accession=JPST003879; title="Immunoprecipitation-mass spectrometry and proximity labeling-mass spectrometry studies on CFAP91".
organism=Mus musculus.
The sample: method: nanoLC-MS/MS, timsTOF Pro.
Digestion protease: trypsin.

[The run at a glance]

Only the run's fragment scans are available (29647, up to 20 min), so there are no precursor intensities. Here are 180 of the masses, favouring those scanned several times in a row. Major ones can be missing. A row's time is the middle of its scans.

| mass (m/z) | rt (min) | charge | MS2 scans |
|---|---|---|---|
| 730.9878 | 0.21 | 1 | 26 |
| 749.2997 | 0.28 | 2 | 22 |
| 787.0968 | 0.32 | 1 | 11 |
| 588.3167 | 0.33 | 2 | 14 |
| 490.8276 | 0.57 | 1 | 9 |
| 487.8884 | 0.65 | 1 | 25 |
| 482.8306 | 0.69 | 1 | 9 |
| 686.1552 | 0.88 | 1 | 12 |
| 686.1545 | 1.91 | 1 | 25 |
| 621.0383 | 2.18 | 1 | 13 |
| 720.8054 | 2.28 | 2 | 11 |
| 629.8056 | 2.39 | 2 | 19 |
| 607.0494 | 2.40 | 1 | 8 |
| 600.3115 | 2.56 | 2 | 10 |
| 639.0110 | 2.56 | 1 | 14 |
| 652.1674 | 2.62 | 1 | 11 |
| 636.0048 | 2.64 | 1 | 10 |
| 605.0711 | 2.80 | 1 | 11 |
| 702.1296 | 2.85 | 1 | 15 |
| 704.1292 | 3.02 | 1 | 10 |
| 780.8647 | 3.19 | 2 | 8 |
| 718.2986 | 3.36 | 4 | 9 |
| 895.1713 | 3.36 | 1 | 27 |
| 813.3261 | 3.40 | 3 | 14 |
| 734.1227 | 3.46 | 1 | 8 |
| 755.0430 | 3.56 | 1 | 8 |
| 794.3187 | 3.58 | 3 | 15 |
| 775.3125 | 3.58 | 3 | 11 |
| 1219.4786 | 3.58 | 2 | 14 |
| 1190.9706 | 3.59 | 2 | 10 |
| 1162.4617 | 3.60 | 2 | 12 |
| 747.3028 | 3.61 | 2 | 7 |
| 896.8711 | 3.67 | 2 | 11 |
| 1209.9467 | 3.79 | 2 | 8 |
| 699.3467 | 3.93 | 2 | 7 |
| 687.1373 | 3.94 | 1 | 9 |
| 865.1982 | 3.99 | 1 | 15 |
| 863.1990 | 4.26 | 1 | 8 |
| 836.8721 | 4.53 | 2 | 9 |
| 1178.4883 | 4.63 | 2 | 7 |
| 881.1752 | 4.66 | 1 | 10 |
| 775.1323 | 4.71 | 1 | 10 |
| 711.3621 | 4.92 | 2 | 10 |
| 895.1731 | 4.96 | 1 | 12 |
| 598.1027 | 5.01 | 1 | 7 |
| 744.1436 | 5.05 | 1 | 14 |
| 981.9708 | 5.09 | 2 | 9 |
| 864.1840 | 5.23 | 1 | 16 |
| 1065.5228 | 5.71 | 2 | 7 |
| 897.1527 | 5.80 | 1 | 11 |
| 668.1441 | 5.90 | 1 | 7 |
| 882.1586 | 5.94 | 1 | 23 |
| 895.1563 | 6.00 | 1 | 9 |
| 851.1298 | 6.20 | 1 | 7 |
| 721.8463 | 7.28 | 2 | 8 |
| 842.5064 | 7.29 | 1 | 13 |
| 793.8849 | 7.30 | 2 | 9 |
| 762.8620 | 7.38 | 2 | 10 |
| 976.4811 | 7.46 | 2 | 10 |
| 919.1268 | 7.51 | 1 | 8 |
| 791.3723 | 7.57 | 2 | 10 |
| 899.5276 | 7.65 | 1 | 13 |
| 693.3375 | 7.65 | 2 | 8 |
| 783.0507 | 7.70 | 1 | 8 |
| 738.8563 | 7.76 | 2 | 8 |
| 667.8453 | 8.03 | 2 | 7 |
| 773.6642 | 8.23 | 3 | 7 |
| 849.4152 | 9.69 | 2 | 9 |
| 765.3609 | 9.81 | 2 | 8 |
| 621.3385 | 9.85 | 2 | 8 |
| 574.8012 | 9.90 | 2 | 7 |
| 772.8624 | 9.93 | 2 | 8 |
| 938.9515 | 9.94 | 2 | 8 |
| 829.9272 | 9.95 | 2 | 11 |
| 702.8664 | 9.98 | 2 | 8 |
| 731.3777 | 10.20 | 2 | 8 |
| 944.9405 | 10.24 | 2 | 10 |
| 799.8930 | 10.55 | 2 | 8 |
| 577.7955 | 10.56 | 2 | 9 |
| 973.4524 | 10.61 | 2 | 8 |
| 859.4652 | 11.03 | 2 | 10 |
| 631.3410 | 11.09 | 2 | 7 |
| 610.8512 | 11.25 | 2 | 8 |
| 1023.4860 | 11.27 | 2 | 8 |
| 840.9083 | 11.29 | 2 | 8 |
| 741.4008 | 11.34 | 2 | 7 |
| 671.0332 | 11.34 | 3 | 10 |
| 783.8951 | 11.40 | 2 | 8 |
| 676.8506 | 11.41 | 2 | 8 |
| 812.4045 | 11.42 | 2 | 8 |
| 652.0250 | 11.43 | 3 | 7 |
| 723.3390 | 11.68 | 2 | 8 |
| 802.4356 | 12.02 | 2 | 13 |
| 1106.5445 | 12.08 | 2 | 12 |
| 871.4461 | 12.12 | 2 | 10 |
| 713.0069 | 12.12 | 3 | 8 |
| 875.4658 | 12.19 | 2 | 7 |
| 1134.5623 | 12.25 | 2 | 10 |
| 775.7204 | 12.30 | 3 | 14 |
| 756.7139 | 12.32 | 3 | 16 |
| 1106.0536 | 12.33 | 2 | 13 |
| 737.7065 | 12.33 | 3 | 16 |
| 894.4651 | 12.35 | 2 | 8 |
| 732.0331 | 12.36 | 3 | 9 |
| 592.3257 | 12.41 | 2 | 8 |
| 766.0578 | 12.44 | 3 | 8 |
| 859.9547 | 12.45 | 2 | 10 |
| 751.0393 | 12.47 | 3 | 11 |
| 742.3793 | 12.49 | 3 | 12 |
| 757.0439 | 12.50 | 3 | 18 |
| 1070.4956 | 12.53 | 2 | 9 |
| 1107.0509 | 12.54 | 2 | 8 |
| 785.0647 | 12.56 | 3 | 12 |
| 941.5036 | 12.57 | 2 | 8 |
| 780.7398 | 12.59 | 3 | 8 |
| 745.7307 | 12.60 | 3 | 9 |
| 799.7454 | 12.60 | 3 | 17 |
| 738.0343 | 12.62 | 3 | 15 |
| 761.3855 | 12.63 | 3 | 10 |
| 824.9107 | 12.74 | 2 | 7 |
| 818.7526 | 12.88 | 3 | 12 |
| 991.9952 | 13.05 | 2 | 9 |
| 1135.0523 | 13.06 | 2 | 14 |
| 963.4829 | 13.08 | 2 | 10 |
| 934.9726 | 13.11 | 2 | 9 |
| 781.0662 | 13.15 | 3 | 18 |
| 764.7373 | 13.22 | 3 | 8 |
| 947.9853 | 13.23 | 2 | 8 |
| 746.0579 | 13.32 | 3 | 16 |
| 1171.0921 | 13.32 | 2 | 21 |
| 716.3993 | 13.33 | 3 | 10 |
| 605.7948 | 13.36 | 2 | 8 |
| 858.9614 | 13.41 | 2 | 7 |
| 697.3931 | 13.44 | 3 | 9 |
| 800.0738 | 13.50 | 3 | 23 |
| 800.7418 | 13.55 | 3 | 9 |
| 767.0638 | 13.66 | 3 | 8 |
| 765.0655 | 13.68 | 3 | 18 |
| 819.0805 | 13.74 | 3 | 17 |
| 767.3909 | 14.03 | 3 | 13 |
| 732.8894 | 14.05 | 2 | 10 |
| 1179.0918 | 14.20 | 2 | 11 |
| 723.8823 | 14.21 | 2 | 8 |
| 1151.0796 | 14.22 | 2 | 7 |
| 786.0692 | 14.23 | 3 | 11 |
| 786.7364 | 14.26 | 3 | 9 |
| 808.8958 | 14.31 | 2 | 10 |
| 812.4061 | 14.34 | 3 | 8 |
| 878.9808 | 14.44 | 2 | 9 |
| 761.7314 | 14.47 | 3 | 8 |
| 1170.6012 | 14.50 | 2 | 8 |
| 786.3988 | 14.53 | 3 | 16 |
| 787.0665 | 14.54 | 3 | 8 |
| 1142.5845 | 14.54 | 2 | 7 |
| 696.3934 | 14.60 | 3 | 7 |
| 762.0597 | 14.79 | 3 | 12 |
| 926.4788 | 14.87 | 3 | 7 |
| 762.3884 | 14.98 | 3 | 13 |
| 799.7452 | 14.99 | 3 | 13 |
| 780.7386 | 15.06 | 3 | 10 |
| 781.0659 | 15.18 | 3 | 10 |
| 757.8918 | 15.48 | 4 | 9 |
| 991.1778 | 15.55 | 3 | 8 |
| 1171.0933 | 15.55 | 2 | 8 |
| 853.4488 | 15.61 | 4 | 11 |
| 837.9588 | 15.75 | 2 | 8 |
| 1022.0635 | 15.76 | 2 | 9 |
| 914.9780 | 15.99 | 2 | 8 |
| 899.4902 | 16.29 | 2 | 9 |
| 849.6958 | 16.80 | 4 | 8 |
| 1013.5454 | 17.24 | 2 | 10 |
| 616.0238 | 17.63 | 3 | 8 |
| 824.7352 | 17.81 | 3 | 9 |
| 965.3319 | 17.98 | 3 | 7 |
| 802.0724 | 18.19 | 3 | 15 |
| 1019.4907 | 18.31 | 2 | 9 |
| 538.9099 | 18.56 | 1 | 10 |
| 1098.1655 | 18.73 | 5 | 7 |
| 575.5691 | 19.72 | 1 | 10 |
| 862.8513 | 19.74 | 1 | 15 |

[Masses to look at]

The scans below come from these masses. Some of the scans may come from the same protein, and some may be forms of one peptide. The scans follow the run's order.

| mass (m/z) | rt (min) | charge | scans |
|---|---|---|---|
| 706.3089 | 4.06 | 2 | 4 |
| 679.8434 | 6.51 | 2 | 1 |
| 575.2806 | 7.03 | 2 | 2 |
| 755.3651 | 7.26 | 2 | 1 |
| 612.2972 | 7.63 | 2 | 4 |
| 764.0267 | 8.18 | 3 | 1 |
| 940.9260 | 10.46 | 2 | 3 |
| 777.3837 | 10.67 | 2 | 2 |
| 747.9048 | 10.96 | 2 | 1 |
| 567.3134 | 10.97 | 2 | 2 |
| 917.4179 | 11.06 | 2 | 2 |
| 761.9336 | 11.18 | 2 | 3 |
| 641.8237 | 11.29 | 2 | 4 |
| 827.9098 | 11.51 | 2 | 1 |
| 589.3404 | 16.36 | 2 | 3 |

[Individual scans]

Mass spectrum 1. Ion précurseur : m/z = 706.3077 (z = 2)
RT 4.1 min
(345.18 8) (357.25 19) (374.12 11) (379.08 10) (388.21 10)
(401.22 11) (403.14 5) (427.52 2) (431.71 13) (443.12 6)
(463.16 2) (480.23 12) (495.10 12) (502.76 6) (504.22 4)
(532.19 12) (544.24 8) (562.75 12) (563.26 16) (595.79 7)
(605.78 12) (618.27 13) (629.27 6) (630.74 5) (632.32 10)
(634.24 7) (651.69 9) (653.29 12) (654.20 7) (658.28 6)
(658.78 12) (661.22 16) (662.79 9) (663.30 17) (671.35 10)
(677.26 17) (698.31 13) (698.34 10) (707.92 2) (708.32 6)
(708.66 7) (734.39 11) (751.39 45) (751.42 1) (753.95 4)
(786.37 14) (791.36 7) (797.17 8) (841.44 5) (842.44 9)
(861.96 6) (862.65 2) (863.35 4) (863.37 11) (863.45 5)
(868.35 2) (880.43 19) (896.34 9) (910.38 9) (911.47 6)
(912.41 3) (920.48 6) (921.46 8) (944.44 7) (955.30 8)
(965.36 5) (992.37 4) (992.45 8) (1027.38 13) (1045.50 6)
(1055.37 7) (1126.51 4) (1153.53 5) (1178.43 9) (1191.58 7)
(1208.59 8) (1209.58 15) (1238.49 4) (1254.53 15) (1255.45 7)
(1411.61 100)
ID: SAEDEEPHC[Carbamidomethyl]PLK, probability 99%
Ion assignments:
- 1411.61: p
- 751.39: y6
- 880.43: y7
- 357.25: y3
- 661.22: b6
- 431.71: y7-H2O²⁺
- 618.27: y10-H2O²⁺
- 562.75: y9²⁺
- 532.19: b5
- 662.79: y11²⁺
- 992.45: y8-NH3
- 1055.37: b9
- 403.14: b4

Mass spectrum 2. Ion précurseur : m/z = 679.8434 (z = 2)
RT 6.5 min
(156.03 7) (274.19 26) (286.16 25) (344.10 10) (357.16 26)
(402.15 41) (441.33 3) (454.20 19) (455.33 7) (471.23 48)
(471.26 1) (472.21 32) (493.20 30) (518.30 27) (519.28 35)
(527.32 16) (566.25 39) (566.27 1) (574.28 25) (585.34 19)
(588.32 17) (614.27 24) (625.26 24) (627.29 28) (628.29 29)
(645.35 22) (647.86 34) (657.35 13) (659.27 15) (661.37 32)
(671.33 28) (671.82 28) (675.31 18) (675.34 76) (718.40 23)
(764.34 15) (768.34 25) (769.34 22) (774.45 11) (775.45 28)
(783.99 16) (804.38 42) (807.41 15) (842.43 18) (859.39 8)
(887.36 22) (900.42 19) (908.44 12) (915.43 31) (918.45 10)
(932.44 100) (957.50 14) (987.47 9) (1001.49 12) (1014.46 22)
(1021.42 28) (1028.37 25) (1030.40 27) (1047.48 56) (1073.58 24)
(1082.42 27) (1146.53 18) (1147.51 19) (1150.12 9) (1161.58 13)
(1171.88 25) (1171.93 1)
ID: LVVDQESADQVR, probability 99%
Ion assignments:
- 932.44: y8
- 675.34: y6
- 1047.48: y9
- 804.38: y7
- 472.21: int. VDQE
- 915.43: y8-NH3
- 671.33: p-NH3²⁺
- 274.19: y2
- 842.43: b8
- 1146.53: y10
- 588.32: y5

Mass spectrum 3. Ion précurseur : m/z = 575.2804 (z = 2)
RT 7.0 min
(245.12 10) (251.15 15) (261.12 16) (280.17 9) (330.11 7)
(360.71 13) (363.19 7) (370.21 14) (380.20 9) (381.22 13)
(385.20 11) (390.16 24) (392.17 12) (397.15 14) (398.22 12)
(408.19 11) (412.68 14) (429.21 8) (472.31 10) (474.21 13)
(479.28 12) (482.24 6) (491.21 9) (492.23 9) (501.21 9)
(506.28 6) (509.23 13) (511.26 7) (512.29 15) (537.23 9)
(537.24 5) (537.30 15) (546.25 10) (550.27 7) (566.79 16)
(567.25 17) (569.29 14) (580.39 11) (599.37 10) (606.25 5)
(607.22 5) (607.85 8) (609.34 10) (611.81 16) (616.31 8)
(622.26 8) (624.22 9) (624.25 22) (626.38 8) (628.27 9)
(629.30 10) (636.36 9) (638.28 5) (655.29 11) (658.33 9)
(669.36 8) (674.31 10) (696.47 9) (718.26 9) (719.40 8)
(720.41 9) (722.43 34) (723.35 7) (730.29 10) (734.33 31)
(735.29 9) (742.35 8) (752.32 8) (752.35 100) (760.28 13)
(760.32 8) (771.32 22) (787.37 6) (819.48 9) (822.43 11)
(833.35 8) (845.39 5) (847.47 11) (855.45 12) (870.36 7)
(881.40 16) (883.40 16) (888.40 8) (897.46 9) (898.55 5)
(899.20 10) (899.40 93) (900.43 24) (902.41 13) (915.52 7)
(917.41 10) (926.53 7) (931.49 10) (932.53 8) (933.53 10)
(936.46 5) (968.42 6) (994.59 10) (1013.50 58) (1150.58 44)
ID: HLFPYEESK, probability 99%
Ion assignments:
- 752.35: y6
- 899.40: y7
- 734.33: y6-H2O
- 390.16: int. PYE
- 881.40: y7-H2O
- 251.15: b2
- 474.21: y4-H2O
- 398.22: b3
- 655.29: y5
- 408.19: int. FPY
- 658.33: b5
- 380.20: b3-H2O
- 492.23: y4
- 363.19: y3
- 787.37: b6

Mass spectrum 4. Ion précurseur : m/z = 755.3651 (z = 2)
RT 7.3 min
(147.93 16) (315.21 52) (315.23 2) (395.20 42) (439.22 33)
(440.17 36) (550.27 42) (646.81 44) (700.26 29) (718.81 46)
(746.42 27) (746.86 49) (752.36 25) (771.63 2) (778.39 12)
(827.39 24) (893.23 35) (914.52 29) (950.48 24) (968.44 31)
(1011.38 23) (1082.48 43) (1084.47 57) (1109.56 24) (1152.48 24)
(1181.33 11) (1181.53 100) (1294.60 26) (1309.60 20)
ID: SLQVNSEEFQNSK, probability 90%
Ion assignments:
- 1181.53: y10
- 746.86: p-NH3²⁺
- 1082.48: y9
- 968.44: y8
- 752.36: y6
- 1309.60: y11

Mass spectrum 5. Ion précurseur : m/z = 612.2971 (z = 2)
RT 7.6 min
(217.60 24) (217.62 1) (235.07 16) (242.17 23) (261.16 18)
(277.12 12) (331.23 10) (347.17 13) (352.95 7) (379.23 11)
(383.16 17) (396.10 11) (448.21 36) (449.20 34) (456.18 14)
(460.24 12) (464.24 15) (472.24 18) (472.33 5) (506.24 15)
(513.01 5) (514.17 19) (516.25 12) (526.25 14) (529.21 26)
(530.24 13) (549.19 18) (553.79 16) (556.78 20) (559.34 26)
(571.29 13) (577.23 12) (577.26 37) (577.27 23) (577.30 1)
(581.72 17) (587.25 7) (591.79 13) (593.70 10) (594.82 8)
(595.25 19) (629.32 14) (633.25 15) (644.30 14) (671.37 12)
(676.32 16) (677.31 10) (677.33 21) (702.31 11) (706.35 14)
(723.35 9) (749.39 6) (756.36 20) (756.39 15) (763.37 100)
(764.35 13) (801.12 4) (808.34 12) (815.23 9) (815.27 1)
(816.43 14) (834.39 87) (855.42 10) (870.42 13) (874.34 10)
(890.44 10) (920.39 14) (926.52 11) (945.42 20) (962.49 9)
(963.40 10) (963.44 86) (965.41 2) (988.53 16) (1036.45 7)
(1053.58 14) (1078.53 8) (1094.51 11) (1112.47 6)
ID: LFEASVETGDR, probability 99%
Ion assignments:
- 763.37: y7
- 834.39: y8
- 963.44: y9
- 577.26: y5
- 448.21: y4
- 945.42: y9-H2O
- 261.16: b2
- 676.32: y6
- 629.32: b6-H2O
- 347.17: y3

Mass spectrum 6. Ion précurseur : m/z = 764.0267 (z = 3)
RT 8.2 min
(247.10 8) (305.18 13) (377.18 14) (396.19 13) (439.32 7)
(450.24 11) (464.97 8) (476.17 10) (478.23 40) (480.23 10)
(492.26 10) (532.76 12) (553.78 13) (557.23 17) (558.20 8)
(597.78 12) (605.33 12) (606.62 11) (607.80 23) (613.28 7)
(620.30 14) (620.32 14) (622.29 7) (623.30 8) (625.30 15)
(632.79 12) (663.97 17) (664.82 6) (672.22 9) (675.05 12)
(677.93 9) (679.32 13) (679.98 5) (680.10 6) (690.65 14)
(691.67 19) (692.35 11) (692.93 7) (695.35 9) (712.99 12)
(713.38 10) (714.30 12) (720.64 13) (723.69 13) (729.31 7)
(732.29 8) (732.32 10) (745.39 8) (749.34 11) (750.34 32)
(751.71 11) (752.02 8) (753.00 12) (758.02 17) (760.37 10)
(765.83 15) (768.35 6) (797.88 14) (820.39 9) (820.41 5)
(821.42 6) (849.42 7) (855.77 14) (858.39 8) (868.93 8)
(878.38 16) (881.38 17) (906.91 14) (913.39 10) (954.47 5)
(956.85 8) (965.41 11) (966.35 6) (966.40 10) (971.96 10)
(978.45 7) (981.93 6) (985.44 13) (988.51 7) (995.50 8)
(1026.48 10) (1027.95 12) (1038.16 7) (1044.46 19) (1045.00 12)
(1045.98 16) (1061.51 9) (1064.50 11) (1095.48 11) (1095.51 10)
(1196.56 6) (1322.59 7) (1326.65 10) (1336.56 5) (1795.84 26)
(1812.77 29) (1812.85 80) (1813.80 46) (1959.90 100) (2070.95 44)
ID: TTQFPSVHAEVQSEETSEGAR, probability 90%
Ion assignments:
- 1959.90: y18
- 1812.85: y17
- 2070.95: y19-NH3
- 478.23: b4
- 1795.84: y17-NH3
- 758.02: p-H2O³⁺
- 878.38: y8
- 906.91: y17²⁺
- 377.18: int. TQF
- 620.30: y6
- 985.44: b18-H2O²⁺
- 965.41: y9
- 749.34: y7
- 971.96: y18-NH3²⁺
- 732.32: y7-NH3
- 858.39: y16²⁺

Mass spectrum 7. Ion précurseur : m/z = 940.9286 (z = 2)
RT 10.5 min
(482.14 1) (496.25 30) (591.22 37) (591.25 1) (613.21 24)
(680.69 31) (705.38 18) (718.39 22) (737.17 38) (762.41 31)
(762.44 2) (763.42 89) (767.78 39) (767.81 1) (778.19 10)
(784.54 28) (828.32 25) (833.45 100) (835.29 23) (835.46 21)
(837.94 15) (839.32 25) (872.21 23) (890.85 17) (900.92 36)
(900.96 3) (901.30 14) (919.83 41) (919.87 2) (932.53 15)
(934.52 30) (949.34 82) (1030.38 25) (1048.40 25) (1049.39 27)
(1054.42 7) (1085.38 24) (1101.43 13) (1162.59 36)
ID: [Carbamidomethyl]-STDTEEDNVAGPLFSNK, probability 40%; alternatively anything else, probability 60%
Ion assignments:
- 833.45: y8
- 949.34: b8
- 591.22: b5
- 762.41: y7
- 1048.40: b9
- 1030.38: b9-H2O
- 835.29: b7
- 705.38: y6
- 932.53: y9
- 1101.43: b10-H2O

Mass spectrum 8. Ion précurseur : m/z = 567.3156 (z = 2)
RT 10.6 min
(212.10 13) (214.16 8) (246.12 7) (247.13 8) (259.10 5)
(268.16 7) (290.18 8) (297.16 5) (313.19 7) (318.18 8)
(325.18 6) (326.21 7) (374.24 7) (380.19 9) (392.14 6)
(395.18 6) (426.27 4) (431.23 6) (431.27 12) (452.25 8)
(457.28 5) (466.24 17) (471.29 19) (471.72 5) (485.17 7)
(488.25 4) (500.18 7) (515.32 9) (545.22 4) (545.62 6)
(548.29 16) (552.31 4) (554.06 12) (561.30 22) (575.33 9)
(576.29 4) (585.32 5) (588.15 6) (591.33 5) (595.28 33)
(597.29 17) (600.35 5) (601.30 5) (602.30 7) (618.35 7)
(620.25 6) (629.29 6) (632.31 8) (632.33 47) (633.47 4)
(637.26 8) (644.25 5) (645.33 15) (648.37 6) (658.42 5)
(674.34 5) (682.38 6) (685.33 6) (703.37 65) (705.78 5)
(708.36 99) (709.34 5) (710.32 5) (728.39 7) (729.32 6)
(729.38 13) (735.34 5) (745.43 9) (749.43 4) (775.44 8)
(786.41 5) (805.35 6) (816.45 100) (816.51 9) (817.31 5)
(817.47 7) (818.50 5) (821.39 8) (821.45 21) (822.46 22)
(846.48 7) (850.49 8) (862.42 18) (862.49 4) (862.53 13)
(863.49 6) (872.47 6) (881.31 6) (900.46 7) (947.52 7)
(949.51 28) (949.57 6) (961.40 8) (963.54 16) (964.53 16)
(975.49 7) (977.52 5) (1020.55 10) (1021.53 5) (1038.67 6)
ID: LAQLLEGYAR, probability 90%
Ion assignments:
- 708.36: y6
- 595.28: y5
- 949.51: y8
- 822.46: y7 13C
- 821.45: y7
- 466.24: y4
- 1020.55: y9
- 313.19: b3
- 426.27: b4

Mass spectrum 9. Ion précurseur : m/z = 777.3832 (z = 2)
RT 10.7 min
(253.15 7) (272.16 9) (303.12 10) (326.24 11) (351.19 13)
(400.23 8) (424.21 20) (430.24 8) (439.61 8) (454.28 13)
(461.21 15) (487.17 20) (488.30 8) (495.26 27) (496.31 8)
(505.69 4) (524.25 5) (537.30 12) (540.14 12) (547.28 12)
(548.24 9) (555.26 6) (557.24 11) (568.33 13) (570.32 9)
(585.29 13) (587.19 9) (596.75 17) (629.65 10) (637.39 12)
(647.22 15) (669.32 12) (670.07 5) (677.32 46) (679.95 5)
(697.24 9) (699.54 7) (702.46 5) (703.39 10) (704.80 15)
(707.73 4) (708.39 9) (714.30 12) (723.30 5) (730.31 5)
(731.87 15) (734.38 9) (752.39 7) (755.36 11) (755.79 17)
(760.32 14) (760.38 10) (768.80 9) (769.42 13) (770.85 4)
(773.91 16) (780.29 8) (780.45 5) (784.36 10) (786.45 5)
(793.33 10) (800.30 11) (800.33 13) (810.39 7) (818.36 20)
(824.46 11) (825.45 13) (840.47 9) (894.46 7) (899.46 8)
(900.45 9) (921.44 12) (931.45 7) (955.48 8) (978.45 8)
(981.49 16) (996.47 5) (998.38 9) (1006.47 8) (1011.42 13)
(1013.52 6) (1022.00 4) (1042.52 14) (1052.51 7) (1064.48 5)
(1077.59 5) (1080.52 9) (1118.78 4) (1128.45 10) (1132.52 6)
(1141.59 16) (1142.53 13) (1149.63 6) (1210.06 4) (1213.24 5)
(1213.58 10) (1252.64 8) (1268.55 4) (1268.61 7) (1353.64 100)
ID: SLPNENFQSLYNK, probability 99%
Ion assignments:
- 1353.64: y11
- 677.32: y11²⁺
- 424.21: y3
- 1142.53: y9
- 537.30: y4
- 784.36: b7-H2O
- 734.38: y6-H2O
- 899.46: y7
- 752.39: y6
- 996.47: y8-NH3
- 730.31: int. PNENFQ

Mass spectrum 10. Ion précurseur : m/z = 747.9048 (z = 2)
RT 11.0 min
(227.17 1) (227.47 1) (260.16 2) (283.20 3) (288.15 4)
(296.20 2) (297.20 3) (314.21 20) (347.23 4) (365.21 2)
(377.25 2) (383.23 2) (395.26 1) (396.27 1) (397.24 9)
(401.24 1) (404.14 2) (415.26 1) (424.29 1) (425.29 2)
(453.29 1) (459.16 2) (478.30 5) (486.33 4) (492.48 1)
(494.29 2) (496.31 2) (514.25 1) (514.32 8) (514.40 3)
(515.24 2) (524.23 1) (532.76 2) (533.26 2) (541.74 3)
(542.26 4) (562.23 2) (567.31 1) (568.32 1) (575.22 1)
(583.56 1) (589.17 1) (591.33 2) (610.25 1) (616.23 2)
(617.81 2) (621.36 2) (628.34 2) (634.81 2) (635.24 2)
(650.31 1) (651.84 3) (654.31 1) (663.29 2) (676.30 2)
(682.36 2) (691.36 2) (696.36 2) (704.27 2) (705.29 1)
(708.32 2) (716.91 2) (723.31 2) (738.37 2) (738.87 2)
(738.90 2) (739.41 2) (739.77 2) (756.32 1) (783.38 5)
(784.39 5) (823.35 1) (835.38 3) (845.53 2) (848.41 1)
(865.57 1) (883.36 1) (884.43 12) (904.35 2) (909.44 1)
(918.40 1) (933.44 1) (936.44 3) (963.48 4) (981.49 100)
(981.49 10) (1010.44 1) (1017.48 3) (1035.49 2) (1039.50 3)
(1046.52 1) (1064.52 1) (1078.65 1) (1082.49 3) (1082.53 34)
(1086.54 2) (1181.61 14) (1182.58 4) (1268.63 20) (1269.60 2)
ID: LLSVTPTSEGYSIK, probability 99%
Ion assignments:
- 1082.53: y10
- 314.21: b3
- 1268.63: y12
- 1181.61: y11
- 884.43: y8
- 981.49: y9
- 514.32: b5
- 783.38: y7
- 963.48: y9-H2O
- 347.23: y3
- 486.33: a5
- 533.26: y10-NH3²⁺
- 496.31: b5-H2O
- 296.20: b3-H2O
- 739.41: p-H2O²⁺ 13C
- 738.90: p-H2O²⁺
- 691.36: y13²⁺
- 696.36: y6
- 532.76: y10-H2O²⁺
- 634.81: y12²⁺
- 682.36: y13-H2O²⁺
- 401.24: int. LSVT
- 395.26: b4-H2O
- 1064.52: y10-H2O
- 227.17: b2
- 567.31: y5

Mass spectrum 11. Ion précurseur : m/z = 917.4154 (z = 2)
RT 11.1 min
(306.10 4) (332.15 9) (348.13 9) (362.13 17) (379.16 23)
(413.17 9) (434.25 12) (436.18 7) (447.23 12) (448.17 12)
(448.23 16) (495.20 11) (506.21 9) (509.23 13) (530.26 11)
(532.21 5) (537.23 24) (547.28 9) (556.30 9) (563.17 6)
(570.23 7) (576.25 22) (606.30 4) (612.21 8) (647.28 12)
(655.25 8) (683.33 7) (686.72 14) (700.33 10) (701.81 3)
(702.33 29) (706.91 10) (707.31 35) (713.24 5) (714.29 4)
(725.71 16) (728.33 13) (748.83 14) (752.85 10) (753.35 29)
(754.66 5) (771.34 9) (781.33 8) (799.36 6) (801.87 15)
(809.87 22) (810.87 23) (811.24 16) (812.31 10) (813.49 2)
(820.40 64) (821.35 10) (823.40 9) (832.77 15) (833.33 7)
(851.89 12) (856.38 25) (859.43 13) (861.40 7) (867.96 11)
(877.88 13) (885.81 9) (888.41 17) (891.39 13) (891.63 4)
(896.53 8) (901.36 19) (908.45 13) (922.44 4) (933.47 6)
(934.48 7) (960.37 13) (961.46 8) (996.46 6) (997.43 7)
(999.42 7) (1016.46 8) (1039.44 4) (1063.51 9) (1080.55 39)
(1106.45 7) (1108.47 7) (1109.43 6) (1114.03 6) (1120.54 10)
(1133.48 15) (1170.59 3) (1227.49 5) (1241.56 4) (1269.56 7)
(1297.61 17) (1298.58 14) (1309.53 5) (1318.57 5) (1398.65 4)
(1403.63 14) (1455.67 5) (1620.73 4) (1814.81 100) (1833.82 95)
ID: NTYGTGC[Carbamidomethyl]FLLC[Carbamidomethyl]NTGQK, probability 99%
Ion assignments:
- 1833.82: p
- 820.40: y7
- 1080.55: y9
- 707.31: y6
- 537.23: b5
- 379.16: b3
- 809.87: y14²⁺
- 576.25: b6-H2O
- 901.36: b8
- 1297.61: y11
- 362.13: b3-NH3
- 728.33: y13²⁺
- 509.23: a5
- 851.89: y15-NH3²⁺
- 530.26: y5-NH3
- 1063.51: y9-NH3
- 547.28: y5
- 1269.56: b11-H2O
- 436.18: b4
- 933.47: y8
- 1455.67: y13
- 1398.65: y12

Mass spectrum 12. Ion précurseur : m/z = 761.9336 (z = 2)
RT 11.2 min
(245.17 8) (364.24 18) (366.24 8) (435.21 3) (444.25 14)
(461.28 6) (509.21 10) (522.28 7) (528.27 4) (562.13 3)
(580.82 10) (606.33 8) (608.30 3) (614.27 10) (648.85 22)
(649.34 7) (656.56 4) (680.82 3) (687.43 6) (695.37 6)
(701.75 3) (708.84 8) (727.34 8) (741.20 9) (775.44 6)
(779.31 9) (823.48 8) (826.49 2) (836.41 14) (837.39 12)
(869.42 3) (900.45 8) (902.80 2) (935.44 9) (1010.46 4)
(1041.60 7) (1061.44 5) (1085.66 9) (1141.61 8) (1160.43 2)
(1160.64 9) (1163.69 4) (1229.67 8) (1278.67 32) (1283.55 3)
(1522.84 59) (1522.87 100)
ID: LLHPIIPEQSTFK, probability 99%
Ion assignments:
- 1522.84: p
- 1278.67: y11-H2O
- 648.85: y11²⁺
- 364.24: b3
- 836.41: y7
- 1229.67: b11
- 1141.61: y10-H2O
- 606.33: b11-H2O²⁺
- 1041.60: b9
- 461.28: b4

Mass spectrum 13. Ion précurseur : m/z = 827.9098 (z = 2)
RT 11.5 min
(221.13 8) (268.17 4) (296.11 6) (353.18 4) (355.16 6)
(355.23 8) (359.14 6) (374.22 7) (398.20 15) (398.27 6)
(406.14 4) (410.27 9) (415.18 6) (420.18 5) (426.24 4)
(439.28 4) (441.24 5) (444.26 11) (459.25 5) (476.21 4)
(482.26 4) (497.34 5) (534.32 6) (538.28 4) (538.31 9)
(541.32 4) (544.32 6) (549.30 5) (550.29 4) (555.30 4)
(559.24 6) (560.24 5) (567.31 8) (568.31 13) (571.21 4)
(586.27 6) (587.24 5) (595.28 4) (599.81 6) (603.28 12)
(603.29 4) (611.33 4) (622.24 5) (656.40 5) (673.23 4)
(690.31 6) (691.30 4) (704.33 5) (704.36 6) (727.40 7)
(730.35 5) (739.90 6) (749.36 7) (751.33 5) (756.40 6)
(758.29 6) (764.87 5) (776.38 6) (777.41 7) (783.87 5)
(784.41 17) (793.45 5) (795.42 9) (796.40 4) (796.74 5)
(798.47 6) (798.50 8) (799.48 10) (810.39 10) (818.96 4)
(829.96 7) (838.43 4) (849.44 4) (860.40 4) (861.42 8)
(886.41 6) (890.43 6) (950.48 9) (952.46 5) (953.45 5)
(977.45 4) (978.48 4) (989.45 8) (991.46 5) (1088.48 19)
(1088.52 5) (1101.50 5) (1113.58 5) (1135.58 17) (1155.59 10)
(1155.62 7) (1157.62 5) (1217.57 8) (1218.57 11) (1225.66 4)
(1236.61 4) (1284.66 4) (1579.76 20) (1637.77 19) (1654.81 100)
ID: no reliable match

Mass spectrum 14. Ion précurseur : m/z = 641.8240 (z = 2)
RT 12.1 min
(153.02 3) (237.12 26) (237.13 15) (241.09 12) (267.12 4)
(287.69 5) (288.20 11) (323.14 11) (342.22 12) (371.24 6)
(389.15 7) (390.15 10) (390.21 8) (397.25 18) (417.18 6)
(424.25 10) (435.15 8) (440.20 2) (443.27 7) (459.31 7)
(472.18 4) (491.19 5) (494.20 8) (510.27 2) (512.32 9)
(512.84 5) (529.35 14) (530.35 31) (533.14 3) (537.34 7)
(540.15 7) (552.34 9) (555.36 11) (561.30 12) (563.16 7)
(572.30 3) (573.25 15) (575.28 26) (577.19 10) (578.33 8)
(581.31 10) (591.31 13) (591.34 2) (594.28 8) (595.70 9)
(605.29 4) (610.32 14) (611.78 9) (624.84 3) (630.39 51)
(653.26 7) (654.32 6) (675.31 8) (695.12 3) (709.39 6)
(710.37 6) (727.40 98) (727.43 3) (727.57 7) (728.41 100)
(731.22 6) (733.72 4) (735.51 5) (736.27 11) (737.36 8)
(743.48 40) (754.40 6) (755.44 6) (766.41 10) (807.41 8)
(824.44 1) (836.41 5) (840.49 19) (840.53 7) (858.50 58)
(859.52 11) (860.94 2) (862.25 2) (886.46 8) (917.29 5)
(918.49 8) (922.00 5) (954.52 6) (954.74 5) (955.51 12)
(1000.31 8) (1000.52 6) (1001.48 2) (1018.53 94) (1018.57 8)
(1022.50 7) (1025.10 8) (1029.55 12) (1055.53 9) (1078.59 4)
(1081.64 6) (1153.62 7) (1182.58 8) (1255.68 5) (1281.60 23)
ID: TYC[Carbamidomethyl]DLTQIIR, probability 99%
Ion assignments:
- 1018.53: y8
- 858.50: y7
- 630.39: y5
- 743.48: y6
- 840.49: y7-H2O
- 237.13: a2
- 529.35: y4
- 591.31: y9²⁺
- 288.20: y2
- 512.32: y4-NH3
- 389.15: int. C[Carbamidomethyl]DL
- 653.26: b5
- 1000.52: y8-H2O

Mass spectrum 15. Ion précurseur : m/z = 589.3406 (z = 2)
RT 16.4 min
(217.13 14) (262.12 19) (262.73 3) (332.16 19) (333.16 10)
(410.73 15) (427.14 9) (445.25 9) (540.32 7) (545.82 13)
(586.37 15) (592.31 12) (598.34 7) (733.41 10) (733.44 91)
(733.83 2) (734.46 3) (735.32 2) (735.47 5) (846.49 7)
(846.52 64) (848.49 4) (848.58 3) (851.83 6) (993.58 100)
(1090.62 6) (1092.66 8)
ID: SPFIFNAIIR, probability 99%
Ion assignments:
- 993.58: y8
- 733.44: y6
- 846.52: y7
- 332.16: b3
- 262.12: int. FN
- 586.37: y5
- 545.82: y9²⁺
- 592.31: b5
- 333.16: int. FNA
- 445.25: b4

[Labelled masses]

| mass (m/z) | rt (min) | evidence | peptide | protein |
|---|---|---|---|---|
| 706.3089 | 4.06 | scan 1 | SAEDEEPHC[Carbamidomethyl]PLK | Hdgfl1 |
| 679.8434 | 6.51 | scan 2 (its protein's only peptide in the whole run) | LVVDQESADQVR | Dnah6 (rests on one peptide) |
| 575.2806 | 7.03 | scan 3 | HLFPYEESK | Hdgfl1 |
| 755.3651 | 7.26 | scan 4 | SLQVNSEEFQNSK | Ccdc30 |
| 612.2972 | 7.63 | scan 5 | LFEASVETGDR | Lap3 |
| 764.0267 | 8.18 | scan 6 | TTQFPSVHAEVQSEETSEGAR | Cabyr |
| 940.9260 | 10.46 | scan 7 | [Carbamidomethyl]-STDTEEDNVAGPLFSNK (only a guess) | Cabyr, if the peptide is right |
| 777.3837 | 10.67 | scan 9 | SLPNENFQSLYNK | Rnf17 |
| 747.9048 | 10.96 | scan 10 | LLSVTPTSEGYSIK | Adissp |
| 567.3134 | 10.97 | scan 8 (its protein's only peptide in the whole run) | LAQLLEGYAR | Usp19 (rests on one peptide) |
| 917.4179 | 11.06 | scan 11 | NTYGTGC[Carbamidomethyl]FLLC[Carbamidomethyl]NTGQK | Gk2 |
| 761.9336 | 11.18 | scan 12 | LLHPIIPEQSTFK | Sugt1 |
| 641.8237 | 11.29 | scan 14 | TYC[Carbamidomethyl]DLTQIIR | Rnf17 |
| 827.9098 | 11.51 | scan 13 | no label | - |
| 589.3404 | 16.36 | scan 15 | SPFIFNAIIR | Hsd3b1 |

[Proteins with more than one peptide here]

- Scans 1 and 3: 2 peptides of HDGF like 1 (Hdgfl1, Q2VPR5). These scans cover residues 55-63 and 213-224 of its 283 residues.
- Scans 9 and 14: 2 peptides of RING finger protein 17 (Rnf17, Q99MV7). These scans cover residues 250-259 and 927-939 of its 1640 residues.